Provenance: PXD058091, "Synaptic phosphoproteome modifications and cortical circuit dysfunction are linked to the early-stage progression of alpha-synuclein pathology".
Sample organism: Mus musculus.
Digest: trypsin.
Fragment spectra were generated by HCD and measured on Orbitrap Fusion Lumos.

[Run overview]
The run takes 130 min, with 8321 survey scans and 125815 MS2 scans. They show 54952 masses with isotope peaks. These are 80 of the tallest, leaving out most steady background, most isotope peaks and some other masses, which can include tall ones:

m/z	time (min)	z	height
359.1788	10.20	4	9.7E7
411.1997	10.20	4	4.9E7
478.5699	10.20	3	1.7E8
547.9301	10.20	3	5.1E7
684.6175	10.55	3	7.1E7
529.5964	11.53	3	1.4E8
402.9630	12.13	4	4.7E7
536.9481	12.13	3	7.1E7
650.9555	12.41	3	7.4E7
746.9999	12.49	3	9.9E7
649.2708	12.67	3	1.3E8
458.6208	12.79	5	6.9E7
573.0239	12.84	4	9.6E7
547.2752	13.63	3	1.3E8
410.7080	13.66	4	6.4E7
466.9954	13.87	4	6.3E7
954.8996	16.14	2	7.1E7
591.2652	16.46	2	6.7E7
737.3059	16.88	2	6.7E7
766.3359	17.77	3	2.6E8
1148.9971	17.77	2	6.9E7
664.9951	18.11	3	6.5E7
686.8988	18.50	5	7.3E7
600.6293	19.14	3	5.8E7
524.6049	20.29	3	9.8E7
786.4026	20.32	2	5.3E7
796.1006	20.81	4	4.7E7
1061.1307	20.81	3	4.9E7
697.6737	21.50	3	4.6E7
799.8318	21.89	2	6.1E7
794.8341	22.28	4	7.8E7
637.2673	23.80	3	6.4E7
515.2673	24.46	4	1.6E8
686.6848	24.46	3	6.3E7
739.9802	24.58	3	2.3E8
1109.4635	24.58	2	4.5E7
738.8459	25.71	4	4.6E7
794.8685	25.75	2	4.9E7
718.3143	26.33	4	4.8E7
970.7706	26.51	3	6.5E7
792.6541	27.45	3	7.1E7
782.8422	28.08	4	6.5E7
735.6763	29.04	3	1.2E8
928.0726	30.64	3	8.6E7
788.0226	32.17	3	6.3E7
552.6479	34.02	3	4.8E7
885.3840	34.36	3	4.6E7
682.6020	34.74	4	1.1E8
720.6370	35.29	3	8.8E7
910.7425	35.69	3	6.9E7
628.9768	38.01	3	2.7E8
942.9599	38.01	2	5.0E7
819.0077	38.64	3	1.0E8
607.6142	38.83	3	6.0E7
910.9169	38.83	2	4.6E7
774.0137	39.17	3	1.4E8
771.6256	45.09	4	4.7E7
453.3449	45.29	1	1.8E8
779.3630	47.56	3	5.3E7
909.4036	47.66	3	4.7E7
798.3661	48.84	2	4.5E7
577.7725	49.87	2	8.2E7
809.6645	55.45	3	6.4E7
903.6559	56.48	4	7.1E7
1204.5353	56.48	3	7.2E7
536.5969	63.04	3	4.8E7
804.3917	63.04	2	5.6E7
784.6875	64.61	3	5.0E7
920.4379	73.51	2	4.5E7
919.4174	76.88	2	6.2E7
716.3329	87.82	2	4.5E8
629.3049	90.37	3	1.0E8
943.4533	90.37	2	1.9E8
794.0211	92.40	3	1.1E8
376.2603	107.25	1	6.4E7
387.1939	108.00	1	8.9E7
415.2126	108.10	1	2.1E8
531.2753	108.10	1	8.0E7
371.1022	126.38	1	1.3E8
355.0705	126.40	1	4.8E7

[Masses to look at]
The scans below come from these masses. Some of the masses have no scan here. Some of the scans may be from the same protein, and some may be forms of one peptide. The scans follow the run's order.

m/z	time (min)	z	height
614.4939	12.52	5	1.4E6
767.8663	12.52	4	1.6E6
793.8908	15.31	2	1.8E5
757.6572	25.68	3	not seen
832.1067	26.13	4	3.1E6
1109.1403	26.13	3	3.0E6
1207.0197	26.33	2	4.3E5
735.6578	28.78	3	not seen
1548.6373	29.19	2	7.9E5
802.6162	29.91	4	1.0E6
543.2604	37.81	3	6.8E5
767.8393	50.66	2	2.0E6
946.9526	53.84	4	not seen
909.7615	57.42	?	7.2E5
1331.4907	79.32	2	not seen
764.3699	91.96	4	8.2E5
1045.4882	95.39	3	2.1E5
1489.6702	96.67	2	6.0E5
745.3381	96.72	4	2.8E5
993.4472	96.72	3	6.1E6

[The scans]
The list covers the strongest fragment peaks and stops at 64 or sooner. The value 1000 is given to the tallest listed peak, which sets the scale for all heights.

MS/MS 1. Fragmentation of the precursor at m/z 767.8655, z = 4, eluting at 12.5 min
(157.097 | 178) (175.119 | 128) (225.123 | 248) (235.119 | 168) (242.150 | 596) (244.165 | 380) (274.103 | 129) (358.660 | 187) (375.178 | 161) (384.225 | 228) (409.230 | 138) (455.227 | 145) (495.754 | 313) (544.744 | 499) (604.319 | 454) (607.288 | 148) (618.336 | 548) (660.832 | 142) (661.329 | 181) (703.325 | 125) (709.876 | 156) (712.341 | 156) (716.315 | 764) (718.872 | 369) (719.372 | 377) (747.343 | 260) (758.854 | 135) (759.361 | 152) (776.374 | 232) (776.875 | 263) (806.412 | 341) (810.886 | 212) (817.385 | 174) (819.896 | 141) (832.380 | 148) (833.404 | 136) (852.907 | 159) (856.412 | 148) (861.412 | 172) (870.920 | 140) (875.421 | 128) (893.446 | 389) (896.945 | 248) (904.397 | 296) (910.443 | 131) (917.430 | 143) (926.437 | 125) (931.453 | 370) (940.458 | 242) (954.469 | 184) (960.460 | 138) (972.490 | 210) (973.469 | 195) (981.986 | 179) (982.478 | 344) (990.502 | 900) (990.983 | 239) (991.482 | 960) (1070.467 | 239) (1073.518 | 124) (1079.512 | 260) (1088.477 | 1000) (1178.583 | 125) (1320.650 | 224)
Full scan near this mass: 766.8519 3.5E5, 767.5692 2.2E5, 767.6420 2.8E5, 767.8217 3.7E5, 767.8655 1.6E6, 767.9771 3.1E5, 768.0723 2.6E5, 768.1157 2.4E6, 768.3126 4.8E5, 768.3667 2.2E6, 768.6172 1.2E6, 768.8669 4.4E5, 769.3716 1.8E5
Peak annotations:
244.165: y(2) +PK
716.315: y(6)
358.660: y(6)++
904.397: y(8) +ST
1088.477: y(10) +PS
544.744: y(10)++
242.150: b(2) +LQ
1073.518: b(10)
896.945: b(17)++
940.458: b(18)++ +S
990.983: b(19)++ +T
157.097: y(3)-H3PO4++
384.225: y(4)-H3PO4
618.336: y(6)-H3PO4
806.412: y(8)-H3PO4
893.446: y(9)-H3PO4
990.502: y(10)-H3PO4
1070.467: y(10)-H2O
495.754: y(10)-H3PO4++
1178.583: y(12)-H3PO4
225.123: b(2)-NH3
1320.650: b(12)-H2O
660.832: b(12)-H2O++
661.329: b(12)-NH3++
931.453: b(18)-H2O++
981.986: b(19)-H2O++
982.478: b(19)-NH3++
235.119: HP internal
274.103: SGE internal
455.227: PASAQ internal
607.288: PSSTPH internal
Peptide candidates:
1. LQSGETAKEEKHPASAQSTPSSTPHAS[+79.9663]PK (prob. 90%)
From: Putative monooxygenase p33MONOX (P33monox, Q9DBN4)

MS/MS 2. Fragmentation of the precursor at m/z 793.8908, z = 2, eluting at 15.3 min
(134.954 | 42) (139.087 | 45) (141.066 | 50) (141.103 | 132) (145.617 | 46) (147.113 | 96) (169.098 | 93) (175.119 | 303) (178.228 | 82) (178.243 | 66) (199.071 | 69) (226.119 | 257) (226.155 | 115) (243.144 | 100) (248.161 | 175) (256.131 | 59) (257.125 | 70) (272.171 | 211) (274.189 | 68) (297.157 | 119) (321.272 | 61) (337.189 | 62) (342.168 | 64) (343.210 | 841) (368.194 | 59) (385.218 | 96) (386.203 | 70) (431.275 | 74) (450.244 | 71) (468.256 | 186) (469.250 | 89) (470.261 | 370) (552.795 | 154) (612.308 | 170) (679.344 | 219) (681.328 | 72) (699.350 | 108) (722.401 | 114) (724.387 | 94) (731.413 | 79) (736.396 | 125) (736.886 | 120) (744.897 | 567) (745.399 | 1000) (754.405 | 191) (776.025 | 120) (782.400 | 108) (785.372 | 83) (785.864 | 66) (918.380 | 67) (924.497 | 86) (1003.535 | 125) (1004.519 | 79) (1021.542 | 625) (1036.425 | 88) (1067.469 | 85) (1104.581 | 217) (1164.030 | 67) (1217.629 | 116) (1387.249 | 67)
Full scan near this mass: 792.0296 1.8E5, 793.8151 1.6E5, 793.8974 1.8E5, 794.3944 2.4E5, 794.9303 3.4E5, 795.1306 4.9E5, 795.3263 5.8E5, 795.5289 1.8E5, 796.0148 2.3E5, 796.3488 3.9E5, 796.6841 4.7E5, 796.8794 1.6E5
Peak annotations:
175.119: y(1) +R
343.210: y(3) +PA
612.308: y(6) +PGD
699.350: y(7) +S
924.497: y(9) +PK
1021.542: y(10) +P
257.125: b(3) +AAN
385.218: b(4) +K
681.328: y(7)-H2O
1003.535: y(10)-H2O
1004.519: y(10)-NH3
1104.581: y(11)-H3PO4
552.795: y(11)-H3PO4++
368.194: b(4)-NH3
468.256: b(5)-H3PO4
744.897: p-H3PO4++
785.372: p-NH3++
141.103: PA-CO internal
169.098: PA internal
226.155: PK internal
243.144: NK internal
745.399: p-H3PO4++ 13C
Peptide candidates:
1. AANKT[+79.9663]PPKSPGDPAR (prob. 98%)
From: Tubulin polymerization-promoting protein (Tppp, Q7TQD2)

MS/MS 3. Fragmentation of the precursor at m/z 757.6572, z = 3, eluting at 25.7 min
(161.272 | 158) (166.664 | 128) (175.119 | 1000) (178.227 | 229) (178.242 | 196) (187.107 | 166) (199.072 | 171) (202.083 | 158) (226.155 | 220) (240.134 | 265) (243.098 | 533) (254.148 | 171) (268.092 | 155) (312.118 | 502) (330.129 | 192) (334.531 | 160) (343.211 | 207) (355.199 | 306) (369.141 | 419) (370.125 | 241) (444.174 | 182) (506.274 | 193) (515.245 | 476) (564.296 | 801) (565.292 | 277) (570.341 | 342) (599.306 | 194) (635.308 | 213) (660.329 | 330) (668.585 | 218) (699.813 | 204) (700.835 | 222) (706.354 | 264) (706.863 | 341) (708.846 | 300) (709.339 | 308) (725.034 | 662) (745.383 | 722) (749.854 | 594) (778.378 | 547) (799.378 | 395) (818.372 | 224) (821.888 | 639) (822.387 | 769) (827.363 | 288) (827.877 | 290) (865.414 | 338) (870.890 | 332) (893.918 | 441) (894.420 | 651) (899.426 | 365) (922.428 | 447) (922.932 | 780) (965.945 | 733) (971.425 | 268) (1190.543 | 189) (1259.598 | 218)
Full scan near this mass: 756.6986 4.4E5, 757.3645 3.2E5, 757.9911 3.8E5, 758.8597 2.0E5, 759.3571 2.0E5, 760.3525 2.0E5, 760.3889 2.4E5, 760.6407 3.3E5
Peak annotations:
175.119: y(1) +R
745.383: y(7)
564.296: y(10)++ +PER
827.363: y(15)++
870.890: y(16)++ +S
971.425: y(19)++ +GGS
243.098: b(2) +[+42.0106]-AE
330.129: b(3) +S
444.174: b(5) +GG
706.354: y(13)-H3PO4++
749.854: y(14)-H3PO4++
778.378: y(15)-H3PO4++
818.372: y(15)-H2O++
821.888: y(16)-H3PO4++
865.414: y(17)-H3PO4++
893.918: y(18)-H3PO4++
922.428: y(19)-H3PO4++
965.945: y(20)-H3PO4++
312.118: b(3)-H2O
369.141: b(4)-H2O
202.083: SGG internal
822.387: y(16)-H3PO4++ 13C
894.420: y(18)-H3PO4++ 13C
922.932: y(19)-H3PO4++ 13C
Peptide candidates:
1. [+42.0106]-AESGGSSGSSQS[+79.9663]PERPSSLADR (prob. 70%)
2. [+42.0106]-AESGGSSGSS[+79.9663]QSPERPSSLADR (prob. 25%)
The fragments leave the site open.
From: Kelch-like protein 26 (Klhl26, Q8BGY4)

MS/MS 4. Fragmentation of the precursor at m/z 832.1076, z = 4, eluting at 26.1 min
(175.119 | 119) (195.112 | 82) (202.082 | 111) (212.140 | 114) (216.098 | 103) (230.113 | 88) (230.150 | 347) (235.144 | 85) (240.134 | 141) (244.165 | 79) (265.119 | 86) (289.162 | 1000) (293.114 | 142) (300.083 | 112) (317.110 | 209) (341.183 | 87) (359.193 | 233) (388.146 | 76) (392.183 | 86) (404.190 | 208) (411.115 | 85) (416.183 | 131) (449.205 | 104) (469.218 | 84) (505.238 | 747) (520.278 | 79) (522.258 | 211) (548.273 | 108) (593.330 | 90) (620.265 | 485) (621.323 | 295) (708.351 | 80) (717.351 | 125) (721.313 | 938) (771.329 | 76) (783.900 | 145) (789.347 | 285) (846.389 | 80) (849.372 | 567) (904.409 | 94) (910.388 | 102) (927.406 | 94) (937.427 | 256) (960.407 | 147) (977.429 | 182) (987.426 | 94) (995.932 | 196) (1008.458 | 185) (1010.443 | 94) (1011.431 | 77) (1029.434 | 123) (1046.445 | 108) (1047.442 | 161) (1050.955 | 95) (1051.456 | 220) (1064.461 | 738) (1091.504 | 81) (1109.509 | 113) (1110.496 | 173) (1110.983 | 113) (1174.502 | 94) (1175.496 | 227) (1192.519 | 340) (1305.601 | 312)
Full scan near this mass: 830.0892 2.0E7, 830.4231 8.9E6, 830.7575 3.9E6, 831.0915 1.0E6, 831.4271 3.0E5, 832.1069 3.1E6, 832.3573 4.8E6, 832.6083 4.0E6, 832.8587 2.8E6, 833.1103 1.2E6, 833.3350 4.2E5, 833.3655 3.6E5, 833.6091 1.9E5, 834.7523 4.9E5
Peak annotations:
175.119: y(1) +R
289.162: y(3) +GG
404.190: y(4) +D
505.238: y(5) +T
620.265: y(6) +D
721.313: y(7) +T
849.372: y(8) +Q
977.429: y(9) +Q
1064.461: y(10) +S
1192.519: y(11) +Q
1305.601: y(12) +L
717.351: y(13)++ +K
846.389: y(15)++ +EE
230.150: b(2) +TK
359.193: b(3) +E
522.258: b(4) +Y
621.323: b(5) +V
708.351: b(6) +S
937.427: b(8) +ND
469.218: b(8)++
1008.458: b(9) +A
1109.509: b(10) +T
416.183: y(8)-H2O++
960.407: y(9)-NH3
1046.445: y(10)-H2O
1047.442: y(10)-NH3
1174.502: y(11)-H2O
1175.496: y(11)-NH3
995.932: y(18)-H3PO4++
1110.496: y(20)-H3PO4++
212.140: b(2)-H2O
341.183: b(3)-H2O
1091.504: b(10)-H2O
593.330: a(5)
202.082: SN internal
216.098: QS internal
230.113: TQ internal
265.119: EY-CO internal
293.114: EY internal
317.110: SND internal
388.146: SNDA internal
392.183: EYV internal
520.278: KEYV internal
Peptide candidates:
1. TKEYVSNDATQS[+79.9663]DDEEKLQSQQTDTDGGR (prob. 99%)
From: WD repeat-containing protein 44 (Wdr44, Q6NVE8)

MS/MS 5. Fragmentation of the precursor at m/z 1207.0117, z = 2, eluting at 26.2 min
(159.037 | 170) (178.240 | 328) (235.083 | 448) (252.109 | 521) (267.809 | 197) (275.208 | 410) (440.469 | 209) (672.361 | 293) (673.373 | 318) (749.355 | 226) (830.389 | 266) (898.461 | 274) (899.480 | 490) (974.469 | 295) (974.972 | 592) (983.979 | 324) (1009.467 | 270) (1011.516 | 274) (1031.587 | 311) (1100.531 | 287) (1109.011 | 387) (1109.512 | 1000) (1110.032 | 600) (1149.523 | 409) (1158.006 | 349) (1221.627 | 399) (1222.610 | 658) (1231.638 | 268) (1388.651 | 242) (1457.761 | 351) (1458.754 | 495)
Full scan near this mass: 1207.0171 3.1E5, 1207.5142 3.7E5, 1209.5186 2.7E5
Peak annotations:
275.208: y(2) +KK
1031.587: y(12)
1457.761: y(16)
252.109: b(2) +NH
235.083: b(2)-NH3
1158.006: p-H3PO4++
1458.754: y(16) 13C
Peptide candidates:
1. NHPGS[+79.9663]DTS[+79.9663]PEAEASSGGGGVALKK (prob. 40%)
2. NHPGSDT[+79.9663]S[+79.9663]PEAEASSGGGGVALKK (prob. 15%)
The fragments leave the site open.
From: Large neutral amino acids transporter small subunit 2 (Slc7a8, Q9QXW9), if the peptide is right

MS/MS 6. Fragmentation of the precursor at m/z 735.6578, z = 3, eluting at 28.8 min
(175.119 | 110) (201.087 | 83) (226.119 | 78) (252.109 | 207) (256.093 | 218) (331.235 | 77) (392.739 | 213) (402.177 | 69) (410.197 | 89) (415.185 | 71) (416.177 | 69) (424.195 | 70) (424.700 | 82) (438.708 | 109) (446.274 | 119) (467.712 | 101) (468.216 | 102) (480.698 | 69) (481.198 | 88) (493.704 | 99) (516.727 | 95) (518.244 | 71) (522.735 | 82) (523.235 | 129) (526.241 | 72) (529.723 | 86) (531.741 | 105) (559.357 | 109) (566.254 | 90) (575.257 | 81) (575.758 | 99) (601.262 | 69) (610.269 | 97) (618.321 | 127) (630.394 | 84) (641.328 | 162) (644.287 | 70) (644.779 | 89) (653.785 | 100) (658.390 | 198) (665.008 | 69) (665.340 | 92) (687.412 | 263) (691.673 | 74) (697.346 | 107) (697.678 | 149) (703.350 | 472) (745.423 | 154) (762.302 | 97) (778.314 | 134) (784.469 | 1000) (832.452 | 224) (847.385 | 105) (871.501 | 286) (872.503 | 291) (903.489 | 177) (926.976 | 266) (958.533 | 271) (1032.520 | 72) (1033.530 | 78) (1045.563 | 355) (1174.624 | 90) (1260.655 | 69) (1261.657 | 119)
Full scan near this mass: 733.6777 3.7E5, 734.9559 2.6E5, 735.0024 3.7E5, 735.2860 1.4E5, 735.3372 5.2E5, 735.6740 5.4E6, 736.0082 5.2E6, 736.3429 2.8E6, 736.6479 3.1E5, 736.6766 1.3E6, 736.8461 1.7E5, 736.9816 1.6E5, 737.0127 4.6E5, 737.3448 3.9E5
Peak annotations:
331.235: y(3) +ALK
658.390: y(8)
745.423: y(9) +S
832.452: y(10) +S
903.489: y(11) +A
665.340: y(15)++
252.109: b(2) +NH
778.314: b(8)-H3PO4
Peptide candidates:
1. NHPGSDTS[+79.9663]PEAEASSGGGGVALK (prob. 60%)
2. NHPGS[+79.9663]DTSPEAEASSGGGGVALK (prob. 15%)
3. NHPGSDT[+79.9663]SPEAEASSGGGGVALK (prob. 15%)
The fragments leave the site open.
From: Large neutral amino acids transporter small subunit 2 (Slc7a8, Q9QXW9)

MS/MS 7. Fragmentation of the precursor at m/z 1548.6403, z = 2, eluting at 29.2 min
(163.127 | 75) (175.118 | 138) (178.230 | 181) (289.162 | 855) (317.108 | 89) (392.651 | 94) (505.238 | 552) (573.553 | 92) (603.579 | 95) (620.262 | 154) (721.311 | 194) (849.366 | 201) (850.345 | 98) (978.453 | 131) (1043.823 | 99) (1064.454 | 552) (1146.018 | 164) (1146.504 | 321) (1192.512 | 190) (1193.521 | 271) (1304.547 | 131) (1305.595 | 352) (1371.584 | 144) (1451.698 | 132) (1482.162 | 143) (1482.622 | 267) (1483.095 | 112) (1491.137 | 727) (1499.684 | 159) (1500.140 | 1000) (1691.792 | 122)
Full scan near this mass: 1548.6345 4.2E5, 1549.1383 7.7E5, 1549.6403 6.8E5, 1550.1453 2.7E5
Peak annotations:
175.118: y(1) +R
289.162: y(3) +GG
505.238: y(5) +TD
620.262: y(6) +D
721.311: y(7) +T
849.366: y(8) +Q
1064.454: y(10) +SQ
1192.512: y(11) +Q
1305.595: y(12) +L
1691.792: y(15) +EEK
1146.018: y(21)-H3PO4++
317.108: SND internal
1193.521: y(11) 13C
Peptide candidates:
1. EYVSNDATQS[+79.9663]DDEEKLQSQQTDTDGGR (prob. 40%)
2. EYVS[+79.9663]NDATQSDDEEKLQSQQTDTDGGR (prob. 25%)
3. EYVSNDAT[+79.9663]QSDDEEKLQSQQTDTDGGR (prob. 20%)
The fragments leave the site open.
From: WD repeat-containing protein 44 (Wdr44, Q6NVE8)

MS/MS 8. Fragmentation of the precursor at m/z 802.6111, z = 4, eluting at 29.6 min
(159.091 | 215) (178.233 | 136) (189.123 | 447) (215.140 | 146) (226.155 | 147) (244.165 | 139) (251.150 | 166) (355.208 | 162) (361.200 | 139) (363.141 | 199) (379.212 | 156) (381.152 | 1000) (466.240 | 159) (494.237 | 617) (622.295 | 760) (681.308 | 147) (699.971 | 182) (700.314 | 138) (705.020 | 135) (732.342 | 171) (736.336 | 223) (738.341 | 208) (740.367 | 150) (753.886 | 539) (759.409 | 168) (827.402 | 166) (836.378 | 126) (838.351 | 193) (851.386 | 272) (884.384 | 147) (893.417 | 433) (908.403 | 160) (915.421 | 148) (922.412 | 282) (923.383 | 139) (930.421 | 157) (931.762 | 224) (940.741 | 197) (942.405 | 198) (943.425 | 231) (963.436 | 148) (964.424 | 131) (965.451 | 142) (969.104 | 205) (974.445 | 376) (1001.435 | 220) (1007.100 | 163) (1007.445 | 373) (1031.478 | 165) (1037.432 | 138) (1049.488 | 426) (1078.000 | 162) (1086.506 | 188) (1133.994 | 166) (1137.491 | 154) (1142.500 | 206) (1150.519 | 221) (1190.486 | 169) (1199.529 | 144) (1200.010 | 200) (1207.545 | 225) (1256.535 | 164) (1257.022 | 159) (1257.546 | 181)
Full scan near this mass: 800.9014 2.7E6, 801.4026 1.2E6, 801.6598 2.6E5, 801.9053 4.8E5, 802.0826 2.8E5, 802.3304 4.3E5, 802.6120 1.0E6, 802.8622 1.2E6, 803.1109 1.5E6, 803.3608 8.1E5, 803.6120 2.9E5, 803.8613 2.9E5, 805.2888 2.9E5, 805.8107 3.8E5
Peak annotations:
189.123: y(2) +VA
1137.491: y(21)++
1031.478: y(28)+++
381.152: b(3) +DQH
494.237: b(4) +L
622.295: b(5) +Q
1049.488: b(9)
942.405: b(16)++
699.971: b(18)+++ +VD
1142.500: b(20)++ +AD
1199.529: b(21)++ +N
1256.535: b(22)++ +N
1007.100: b(27)+++
1207.545: y(12)-H2O
884.384: y(18)-H3PO4++
363.141: b(3)-H2O
893.417: b(16)-H3PO4++
1133.994: b(20)-NH3++
1150.519: b(21)-H3PO4++
1190.486: b(21)-H2O++
466.240: a(4)
251.150: HL internal
379.212: QHL internal
Peptide candidates:
1. DQHLQPSKDHRTS[+79.9663]ASDVDADNNHLGAEVA (prob. 30%)
2. DQHLQPS[+79.9663]KDHRTSASDVDADNNHLGAEVA (prob. 25%)
3. DQHLQPSKDHRT[+79.9663]SASDVDADNNHLGAEVA (prob. 15%)
4. DQHLQPSKDHRTSAS[+79.9663]DVDADNNHLGAEVA (prob. 15%)
The fragments leave the site open.
From: Semaphorin-4A (Sema4a, Q62178)

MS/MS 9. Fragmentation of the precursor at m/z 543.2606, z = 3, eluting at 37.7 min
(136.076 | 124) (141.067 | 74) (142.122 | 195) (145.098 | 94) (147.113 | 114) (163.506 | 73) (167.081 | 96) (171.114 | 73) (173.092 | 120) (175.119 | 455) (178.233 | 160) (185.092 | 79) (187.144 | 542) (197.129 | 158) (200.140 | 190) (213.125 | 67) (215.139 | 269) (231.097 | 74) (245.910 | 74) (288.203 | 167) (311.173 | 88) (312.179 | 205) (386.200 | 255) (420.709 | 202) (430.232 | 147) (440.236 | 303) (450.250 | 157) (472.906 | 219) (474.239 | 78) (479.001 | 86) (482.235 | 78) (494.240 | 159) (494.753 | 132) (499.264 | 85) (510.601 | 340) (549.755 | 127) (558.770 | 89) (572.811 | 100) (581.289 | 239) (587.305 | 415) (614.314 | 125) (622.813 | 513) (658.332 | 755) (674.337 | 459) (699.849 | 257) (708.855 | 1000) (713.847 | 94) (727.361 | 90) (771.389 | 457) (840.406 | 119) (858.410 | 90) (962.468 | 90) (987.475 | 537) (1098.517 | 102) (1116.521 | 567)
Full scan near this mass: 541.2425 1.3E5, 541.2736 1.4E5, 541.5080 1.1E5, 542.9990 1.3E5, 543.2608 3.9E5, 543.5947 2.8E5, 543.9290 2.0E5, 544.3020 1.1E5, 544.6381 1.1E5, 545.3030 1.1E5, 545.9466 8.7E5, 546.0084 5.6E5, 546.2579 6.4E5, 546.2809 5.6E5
Peak annotations:
175.119: y(1) +R
312.179: y(2) +H
440.236: y(3) +Q
587.305: y(4) +F
674.337: y(5) +S
771.389: y(6) +P
386.200: y(6)++
215.139: b(2) +IT
840.406: y(7)-H3PO4
420.709: y(7)-H3PO4++
987.475: y(8)-H3PO4
494.240: y(8)-H3PO4++
1116.521: y(9)-H3PO4
558.770: y(9)-H3PO4++
622.813: y(10)-H3PO4++
658.332: y(11)-H3PO4++
708.855: y(12)-H3PO4++
197.129: b(2)-H2O
187.144: a(2)
510.601: p-H3PO4+++
145.098: TA-CO internal
167.081: PS-H2O internal
173.092: TA internal
185.092: PS internal
200.140: AK internal
430.232: TAKE internal
Peptide candidates:
1. ITAKEFS[+79.9663]PSFQHR (prob. 99%)
From: Junctophilin-3 (Jph3, Q9ET77)

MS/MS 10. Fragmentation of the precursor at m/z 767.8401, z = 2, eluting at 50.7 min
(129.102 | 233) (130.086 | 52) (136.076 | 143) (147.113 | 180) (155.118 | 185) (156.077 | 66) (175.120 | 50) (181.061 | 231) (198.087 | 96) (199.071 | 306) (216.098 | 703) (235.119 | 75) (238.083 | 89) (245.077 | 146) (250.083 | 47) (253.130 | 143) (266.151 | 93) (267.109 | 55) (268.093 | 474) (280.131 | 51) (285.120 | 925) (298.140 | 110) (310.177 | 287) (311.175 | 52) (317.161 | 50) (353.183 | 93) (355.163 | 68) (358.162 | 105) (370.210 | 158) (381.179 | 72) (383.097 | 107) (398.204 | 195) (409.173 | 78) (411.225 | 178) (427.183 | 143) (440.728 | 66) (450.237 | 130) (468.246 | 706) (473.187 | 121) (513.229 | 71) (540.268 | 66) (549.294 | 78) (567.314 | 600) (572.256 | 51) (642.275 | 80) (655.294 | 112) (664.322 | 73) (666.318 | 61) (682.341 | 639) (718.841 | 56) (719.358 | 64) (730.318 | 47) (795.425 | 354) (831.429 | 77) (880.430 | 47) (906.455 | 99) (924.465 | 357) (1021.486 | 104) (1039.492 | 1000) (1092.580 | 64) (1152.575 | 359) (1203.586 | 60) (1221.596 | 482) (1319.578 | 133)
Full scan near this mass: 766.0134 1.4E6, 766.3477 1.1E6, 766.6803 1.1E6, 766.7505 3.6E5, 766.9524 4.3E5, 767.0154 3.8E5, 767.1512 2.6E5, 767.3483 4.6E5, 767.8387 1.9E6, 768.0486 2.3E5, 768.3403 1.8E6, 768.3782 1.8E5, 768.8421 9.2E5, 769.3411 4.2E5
Peak annotations:
147.113: y(1) +K
310.177: y(2) +Y
411.225: y(3) +T
468.246: y(4) +G
567.314: y(5) +V
682.341: y(6) +D
795.425: y(7) +I
924.465: y(8) +E
1039.492: y(9) +D
1152.575: y(10) +I
1319.578: y(11) +S[+79.9663]
216.098: b(2) +SQ
383.097: b(3) +S[+79.9663]
129.102: y(1)-H2O
130.086: y(1)-NH3
450.237: y(4)-H2O
906.455: y(8)-H2O
1021.486: y(9)-H2O
1221.596: y(11)-H3PO4
198.087: b(2)-H2O
199.071: b(2)-NH3
285.120: b(3)-H3PO4
398.204: b(4)-H3PO4
513.229: b(5)-H3PO4
642.275: b(6)-H3PO4
245.077: DE internal
358.162: IDE internal
473.187: DEID internal
136.076: imm(Y)
Peptide candidates:
1. SQS[+79.9663]IDEIDVGTYK (prob. 99%)
From: Leucine-rich repeat-containing protein 7 (Lrrc7, Q80TE7)

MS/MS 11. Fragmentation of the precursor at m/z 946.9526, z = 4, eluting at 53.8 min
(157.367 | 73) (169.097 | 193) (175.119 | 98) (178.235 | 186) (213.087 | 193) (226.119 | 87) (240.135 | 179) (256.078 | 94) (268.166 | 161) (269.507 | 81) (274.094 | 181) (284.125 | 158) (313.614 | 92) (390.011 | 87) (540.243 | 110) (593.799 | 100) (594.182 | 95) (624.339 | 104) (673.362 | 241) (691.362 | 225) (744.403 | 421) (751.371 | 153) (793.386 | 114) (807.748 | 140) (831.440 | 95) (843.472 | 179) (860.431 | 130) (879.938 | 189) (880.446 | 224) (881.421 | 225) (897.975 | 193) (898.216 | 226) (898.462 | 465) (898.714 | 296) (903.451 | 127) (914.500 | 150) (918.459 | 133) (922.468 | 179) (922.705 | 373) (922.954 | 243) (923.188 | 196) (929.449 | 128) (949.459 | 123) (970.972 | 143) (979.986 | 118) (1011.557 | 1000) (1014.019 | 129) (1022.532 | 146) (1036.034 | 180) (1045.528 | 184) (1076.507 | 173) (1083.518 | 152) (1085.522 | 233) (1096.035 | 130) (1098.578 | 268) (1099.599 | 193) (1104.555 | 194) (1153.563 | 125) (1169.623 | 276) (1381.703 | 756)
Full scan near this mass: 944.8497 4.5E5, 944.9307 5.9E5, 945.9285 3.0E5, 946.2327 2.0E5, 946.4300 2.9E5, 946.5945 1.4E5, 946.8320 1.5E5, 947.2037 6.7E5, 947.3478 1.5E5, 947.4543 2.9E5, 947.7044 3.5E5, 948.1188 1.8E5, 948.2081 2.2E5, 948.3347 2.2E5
Peak annotations:
175.119: y(1) +R
673.362: y(7)
744.403: y(8) +A
843.472: y(9) +V
914.500: y(10) +A
1011.557: y(11) +P
1098.578: y(12) +S
1169.623: y(13) +A
1381.703: y(15) +PD
691.362: y(15)++
949.459: b(8)
751.371: y(16)-NH3++
1083.518: y(23)-H2O++
624.339: b(6)-H3PO4
1153.563: b(21)-H3PO4++
922.468: p-H3PO4++++
268.166: PAV internal
284.125: PDA internal
Peptide candidates:
1. S[+79.9663]PLRTSINS[+79.9663]LRSEHTN[+0.9840]GAALHPDASPAVAGSPAVSR (prob. 65%)
2. S[+79.9663]PLRTSIN[+0.9840]S[+79.9663]LRSEHTNGAALHPDASPAVAGSPAVSR (prob. 5%)
From: Junctophilin-3 (Jph3, Q9ET77), if the peptide is right

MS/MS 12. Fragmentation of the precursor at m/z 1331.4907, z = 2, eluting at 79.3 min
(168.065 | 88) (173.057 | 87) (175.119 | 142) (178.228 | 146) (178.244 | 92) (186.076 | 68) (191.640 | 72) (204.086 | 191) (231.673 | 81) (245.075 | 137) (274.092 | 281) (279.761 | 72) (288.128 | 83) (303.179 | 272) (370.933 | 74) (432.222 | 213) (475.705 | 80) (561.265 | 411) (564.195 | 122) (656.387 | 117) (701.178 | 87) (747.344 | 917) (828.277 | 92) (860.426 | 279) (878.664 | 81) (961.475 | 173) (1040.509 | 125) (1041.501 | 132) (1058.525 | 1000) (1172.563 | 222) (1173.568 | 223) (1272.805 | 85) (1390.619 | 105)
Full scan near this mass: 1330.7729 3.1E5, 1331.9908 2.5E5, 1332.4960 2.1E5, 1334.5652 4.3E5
Peak annotations:
175.119: y(1) +R
303.179: y(2) +Q
432.222: y(3) +E
561.265: y(4) +E
747.344: y(5) +W
860.426: y(6) +L
961.475: y(7) +T
1058.525: y(8) +P
1172.563: y(9) +N
173.057: b(2) +GD
564.195: b(5) +EDF
1040.509: y(8)-H2O
1041.501: y(8)-NH3
245.075: DE internal
1173.568: y(9) 13C
Peptide candidates:
1. GDEDFQS[+79.9663]DSDS[+79.9663]FNPTLWEEQR (prob. 35%)
2. GDEDFQS[+79.9663]DS[+79.9663]DSFNPTLWEEQR (prob. 30%)
3. GDEDFQSDS[+79.9663]DS[+79.9663]FNPTLWEEQR (prob. 30%)
The fragments leave the site open.
From: Leucine-rich repeat-containing protein 7 (Lrrc7, Q80TE7)

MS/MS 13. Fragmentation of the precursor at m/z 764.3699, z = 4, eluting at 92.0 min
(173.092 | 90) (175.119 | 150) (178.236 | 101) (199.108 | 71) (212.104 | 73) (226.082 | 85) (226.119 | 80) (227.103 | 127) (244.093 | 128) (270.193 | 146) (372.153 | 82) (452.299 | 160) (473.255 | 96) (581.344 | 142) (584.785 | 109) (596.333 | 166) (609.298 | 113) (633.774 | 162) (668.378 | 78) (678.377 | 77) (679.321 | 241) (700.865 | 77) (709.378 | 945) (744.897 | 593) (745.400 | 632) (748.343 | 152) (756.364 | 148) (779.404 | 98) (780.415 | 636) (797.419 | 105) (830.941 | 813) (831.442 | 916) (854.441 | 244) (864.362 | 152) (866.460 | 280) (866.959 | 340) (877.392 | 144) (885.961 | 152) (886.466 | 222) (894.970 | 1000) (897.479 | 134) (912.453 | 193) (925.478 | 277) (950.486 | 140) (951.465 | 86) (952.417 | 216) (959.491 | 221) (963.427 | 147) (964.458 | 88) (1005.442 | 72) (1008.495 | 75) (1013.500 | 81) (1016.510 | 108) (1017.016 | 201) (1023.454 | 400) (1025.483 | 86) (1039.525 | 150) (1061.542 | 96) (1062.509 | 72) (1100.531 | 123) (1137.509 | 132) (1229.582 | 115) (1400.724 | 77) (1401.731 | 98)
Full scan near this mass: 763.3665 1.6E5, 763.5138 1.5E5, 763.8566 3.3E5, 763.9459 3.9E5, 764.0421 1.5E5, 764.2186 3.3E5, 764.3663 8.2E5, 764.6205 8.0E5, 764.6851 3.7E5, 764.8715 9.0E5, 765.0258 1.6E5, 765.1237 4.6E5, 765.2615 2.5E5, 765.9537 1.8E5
Peak annotations:
175.119: y(1) +R
678.377: y(5)
596.333: y(10)++
709.378: y(12)++ +PE
473.255: y(12)+++
744.897: y(13)++ +A
780.415: y(14)++ +A
830.941: y(15)++ +T
866.460: y(16)++ +A
894.970: y(17)++ +G
959.491: y(18)++ +E
1016.510: y(19)++ +N
270.193: b(2) +RL
679.321: b(5) +S[+79.9663]LE
952.417: b(8) +SEG
1023.454: b(9) +A
1137.509: b(10) +N
633.774: b(11)++ +E
1061.542: y(9)-NH3
1400.724: y(12)-NH3
700.865: y(12)-NH3++
885.961: y(17)-H2O++
950.486: y(18)-H2O++
452.299: b(4)-H3PO4
581.344: b(5)-H3PO4
668.378: b(6)-H3PO4
748.343: b(6)-H2O
797.419: b(7)-H3PO4
877.392: b(7)-H2O
854.441: b(8)-H3PO4
925.478: b(9)-H3PO4
1005.442: b(9)-H2O
1039.525: b(10)-H3PO4
584.785: b(11)-H3PO4++
173.092: AT internal
199.108: PE-CO internal
226.082: NE-H2O internal
227.103: PE internal
244.093: NE internal
372.153: EGAN internal
745.400: y(13)++ 13C
831.442: y(15)++ 13C
866.959: y(16)++ 13C
886.466: y(17)-H2O++ 13C
1017.016: y(19)++ 13C
1401.731: y(12)-NH3 13C
Peptide candidates:
1. RLS[+79.9663]LESEGANEGATAAPELSALEEAFRR (prob. 99%)
From: Tubulin polymerization-promoting protein (Tppp, Q7TQD2)

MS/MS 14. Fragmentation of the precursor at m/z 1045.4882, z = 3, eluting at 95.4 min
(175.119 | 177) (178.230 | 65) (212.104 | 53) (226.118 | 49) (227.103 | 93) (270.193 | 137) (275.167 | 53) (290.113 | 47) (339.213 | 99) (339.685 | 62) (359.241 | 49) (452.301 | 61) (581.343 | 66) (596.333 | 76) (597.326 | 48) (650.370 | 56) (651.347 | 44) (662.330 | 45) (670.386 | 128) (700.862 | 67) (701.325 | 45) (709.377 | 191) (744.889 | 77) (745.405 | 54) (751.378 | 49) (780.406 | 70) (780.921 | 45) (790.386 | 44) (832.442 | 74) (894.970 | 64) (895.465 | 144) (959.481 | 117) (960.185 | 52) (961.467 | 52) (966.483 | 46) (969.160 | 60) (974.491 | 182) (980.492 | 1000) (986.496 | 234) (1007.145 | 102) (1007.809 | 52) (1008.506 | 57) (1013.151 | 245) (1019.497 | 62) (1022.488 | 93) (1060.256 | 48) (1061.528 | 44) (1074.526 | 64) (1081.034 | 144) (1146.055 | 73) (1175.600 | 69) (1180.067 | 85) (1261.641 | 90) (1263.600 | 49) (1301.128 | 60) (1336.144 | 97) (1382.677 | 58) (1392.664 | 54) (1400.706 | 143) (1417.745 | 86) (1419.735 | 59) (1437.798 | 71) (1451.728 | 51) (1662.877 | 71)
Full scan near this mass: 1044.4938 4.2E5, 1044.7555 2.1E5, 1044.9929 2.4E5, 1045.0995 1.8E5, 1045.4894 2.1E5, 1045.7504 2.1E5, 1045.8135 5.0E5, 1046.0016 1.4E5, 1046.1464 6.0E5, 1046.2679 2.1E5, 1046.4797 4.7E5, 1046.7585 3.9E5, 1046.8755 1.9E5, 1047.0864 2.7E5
Against scan 13, this peptide measures about 79.99 Da heavier. Recurring here: that scan's b(2), y(1), y(10)++, y(12)++, y(13)++, y(14)++, y(17)++ and y(18)++.
Peak annotations:
175.119: y(1) +R
275.167: y(4)++ +AFR
339.685: y(5)++ +E
596.333: y(10)++
1417.745: y(12) +PE
709.377: y(12)++
744.889: y(13)++ +A
780.406: y(14)++ +A
894.970: y(17)++ +GAT
959.481: y(18)++ +E
270.193: b(2) +RL
790.386: y(6)-NH3
974.491: y(8)-NH3
1061.528: y(9)-NH3
1400.706: y(12)-NH3
700.862: y(12)-NH3++
339.213: b(3)-H3PO4
452.301: b(4)-H3PO4
581.343: b(5)-H3PO4
1180.067: b(23)-H3PO4++
Peptide candidates:
1. RLS[+79.9663]LES[+79.9663]EGANEGATAAPELSALEEAFRR (prob. 90%)
From: Tubulin polymerization-promoting protein (Tppp, Q7TQD2)

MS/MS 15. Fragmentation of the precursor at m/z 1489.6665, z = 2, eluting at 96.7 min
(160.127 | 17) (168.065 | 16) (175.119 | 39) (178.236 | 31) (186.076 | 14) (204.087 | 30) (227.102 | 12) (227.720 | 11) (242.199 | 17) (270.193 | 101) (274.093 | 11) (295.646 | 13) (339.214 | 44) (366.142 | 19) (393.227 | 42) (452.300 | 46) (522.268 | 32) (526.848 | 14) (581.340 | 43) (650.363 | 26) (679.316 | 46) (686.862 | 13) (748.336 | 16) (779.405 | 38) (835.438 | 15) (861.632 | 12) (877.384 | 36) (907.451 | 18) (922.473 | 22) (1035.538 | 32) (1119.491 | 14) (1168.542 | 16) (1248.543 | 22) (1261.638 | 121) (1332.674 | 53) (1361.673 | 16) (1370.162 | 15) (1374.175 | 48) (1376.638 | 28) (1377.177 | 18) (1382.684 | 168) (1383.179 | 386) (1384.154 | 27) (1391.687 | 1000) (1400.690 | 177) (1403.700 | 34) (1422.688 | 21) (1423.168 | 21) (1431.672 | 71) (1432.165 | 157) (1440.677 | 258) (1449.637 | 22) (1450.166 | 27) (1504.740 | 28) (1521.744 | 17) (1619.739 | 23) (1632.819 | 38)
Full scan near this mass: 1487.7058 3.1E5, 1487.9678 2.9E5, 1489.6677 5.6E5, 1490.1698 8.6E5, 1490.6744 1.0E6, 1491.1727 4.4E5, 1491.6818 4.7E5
Relative to scan 13, the neutral mass is about 76.13 Da lighter. Shared peaks include scan 13's b(2), b(5) and y(1).
Peak annotations:
175.119: y(1) +R
393.227: y(3) +AF
522.268: y(4) +E
835.438: y(7) +ALE
922.473: y(8) +S
1035.538: y(9) +L
1261.638: y(11) +PE
1332.674: y(12) +A
1403.700: y(13) +A
1504.740: y(14) +T
1632.819: y(16) +GA
270.193: b(2) +RL
679.316: b(5) +S[+79.9663]LE
779.405: y(15)-H2O++
339.214: b(3)-H3PO4
452.300: b(4)-H3PO4
581.340: b(5)-H3PO4
748.336: b(6)-H3PO4
877.384: b(7)-H3PO4
1119.491: b(10)-H3PO4
1248.543: b(11)-H3PO4
242.199: a(2)
1440.677: p-H3PO4++
Peptide candidates:
1. RLS[+79.9663]LES[+79.9663]EGANEGATAAPELSALEEAFR (prob. 99%)
From: Tubulin polymerization-promoting protein (Tppp, Q7TQD2)

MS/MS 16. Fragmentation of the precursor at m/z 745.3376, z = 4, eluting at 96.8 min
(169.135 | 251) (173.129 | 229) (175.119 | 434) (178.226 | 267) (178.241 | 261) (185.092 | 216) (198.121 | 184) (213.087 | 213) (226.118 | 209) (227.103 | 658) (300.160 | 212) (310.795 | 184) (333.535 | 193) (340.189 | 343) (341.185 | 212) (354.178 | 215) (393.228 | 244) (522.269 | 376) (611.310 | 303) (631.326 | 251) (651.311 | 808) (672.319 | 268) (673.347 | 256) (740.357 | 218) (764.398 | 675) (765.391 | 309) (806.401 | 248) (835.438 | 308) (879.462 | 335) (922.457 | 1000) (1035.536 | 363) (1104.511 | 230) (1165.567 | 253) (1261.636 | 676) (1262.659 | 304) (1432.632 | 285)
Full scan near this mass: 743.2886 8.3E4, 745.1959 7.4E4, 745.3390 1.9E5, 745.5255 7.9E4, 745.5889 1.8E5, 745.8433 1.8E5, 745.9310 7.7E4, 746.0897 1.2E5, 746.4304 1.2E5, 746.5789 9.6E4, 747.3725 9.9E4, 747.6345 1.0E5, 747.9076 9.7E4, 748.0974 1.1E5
The same neutral mass as scan 15, at another charge and at about the same time. The peaks in common include scan 15's y(1), y(3), y(4), y(7), y(8), y(9) and y(11).
Peak annotations:
175.119: y(1) +R
393.228: y(3) +AF
522.269: y(4) +E
651.311: y(5) +E
764.398: y(6) +L
835.438: y(7) +A
922.457: y(8) +S
1035.536: y(9) +L
1261.636: y(11) +PE
631.326: y(11)++
227.103: PE internal
340.189: PEL internal
341.185: TAAP internal
Peptide candidates:
1. RLS[+79.9663]LES[+79.9663]EGANEGATAAPELSALEEAFR (prob. 50%)
2. RLSLES[+79.9663]EGANEGAT[+79.9663]AAPELSALEEAFR (prob. 20%)
3. RLS[+79.9663]LESEGANEGAT[+79.9663]AAPELSALEEAFR (prob. 15%)
The fragments leave the site open.
From: Tubulin polymerization-promoting protein (Tppp, Q7TQD2)

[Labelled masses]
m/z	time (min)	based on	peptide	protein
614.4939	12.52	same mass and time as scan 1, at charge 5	LQSGETAKEEKHPASAQSTPSSTPHAS[+79.9663]PK	P33monox
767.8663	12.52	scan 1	LQSGETAKEEKHPASAQSTPSSTPHAS[+79.9663]PK	P33monox
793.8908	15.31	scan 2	AANKT[+79.9663]PPKSPGDPAR	Tppp
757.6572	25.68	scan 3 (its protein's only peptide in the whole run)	[+42.0106]-AESGGSSGSSQS[+79.9663]PERPSSLADR (site uncertain)	Klhl26 (rests on one peptide)
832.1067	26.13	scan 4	TKEYVSNDATQS[+79.9663]DDEEKLQSQQTDTDGGR	Wdr44
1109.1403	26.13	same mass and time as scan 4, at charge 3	TKEYVSNDATQS[+79.9663]DDEEKLQSQQTDTDGGR	Wdr44
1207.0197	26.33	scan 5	NHPGS[+79.9663]DTS[+79.9663]PEAEASSGGGGVALKK (only a guess)	Slc7a8, if the peptide is right
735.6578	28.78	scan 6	NHPGSDTS[+79.9663]PEAEASSGGGGVALK (site uncertain)	Slc7a8
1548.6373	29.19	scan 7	EYVSNDATQS[+79.9663]DDEEKLQSQQTDTDGGR (site uncertain)	Wdr44
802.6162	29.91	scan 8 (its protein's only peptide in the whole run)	DQHLQPSKDHRTS[+79.9663]ASDVDADNNHLGAEVA (site uncertain)	Sema4a (rests on one peptide)
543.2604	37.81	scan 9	ITAKEFS[+79.9663]PSFQHR	Jph3
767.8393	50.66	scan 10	SQS[+79.9663]IDEIDVGTYK	Lrrc7
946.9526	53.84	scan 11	S[+79.9663]PLRTSINS[+79.9663]LRSEHTN[+0.9840]GAALHPDASPAVAGSPAVSR (uncertain)	Jph3, if the peptide is right
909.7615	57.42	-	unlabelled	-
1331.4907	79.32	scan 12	GDEDFQS[+79.9663]DSDS[+79.9663]FNPTLWEEQR (site uncertain)	Lrrc7
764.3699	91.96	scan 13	RLS[+79.9663]LESEGANEGATAAPELSALEEAFRR	Tppp
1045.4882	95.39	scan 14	RLS[+79.9663]LES[+79.9663]EGANEGATAAPELSALEEAFRR	Tppp
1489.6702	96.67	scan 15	RLS[+79.9663]LES[+79.9663]EGANEGATAAPELSALEEAFR	Tppp
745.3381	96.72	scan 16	RLS[+79.9663]LES[+79.9663]EGANEGATAAPELSALEEAFR (site uncertain)	Tppp
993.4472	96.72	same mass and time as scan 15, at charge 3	RLS[+79.9663]LES[+79.9663]EGANEGATAAPELSALEEAFR	Tppp

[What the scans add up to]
- Scans 2, 13, 14, 15 and 16: 3 peptides of Tubulin polymerization-promoting protein (Tppp, Q7TQD2). These scans cover residues 11-25 and 29-56 of its 218 residues.
- Scans 4 and 7: 2 peptides of WD repeat-containing protein 44 (Wdr44, Q6NVE8). These scans cover residues 394-422 of its 915 residues.
- Scans 10 and 12: 2 peptides of Leucine-rich repeat-containing protein 7 (Lrrc7, Q80TE7). These scans cover residues 433-453 and 947-959 of its 1490 residues.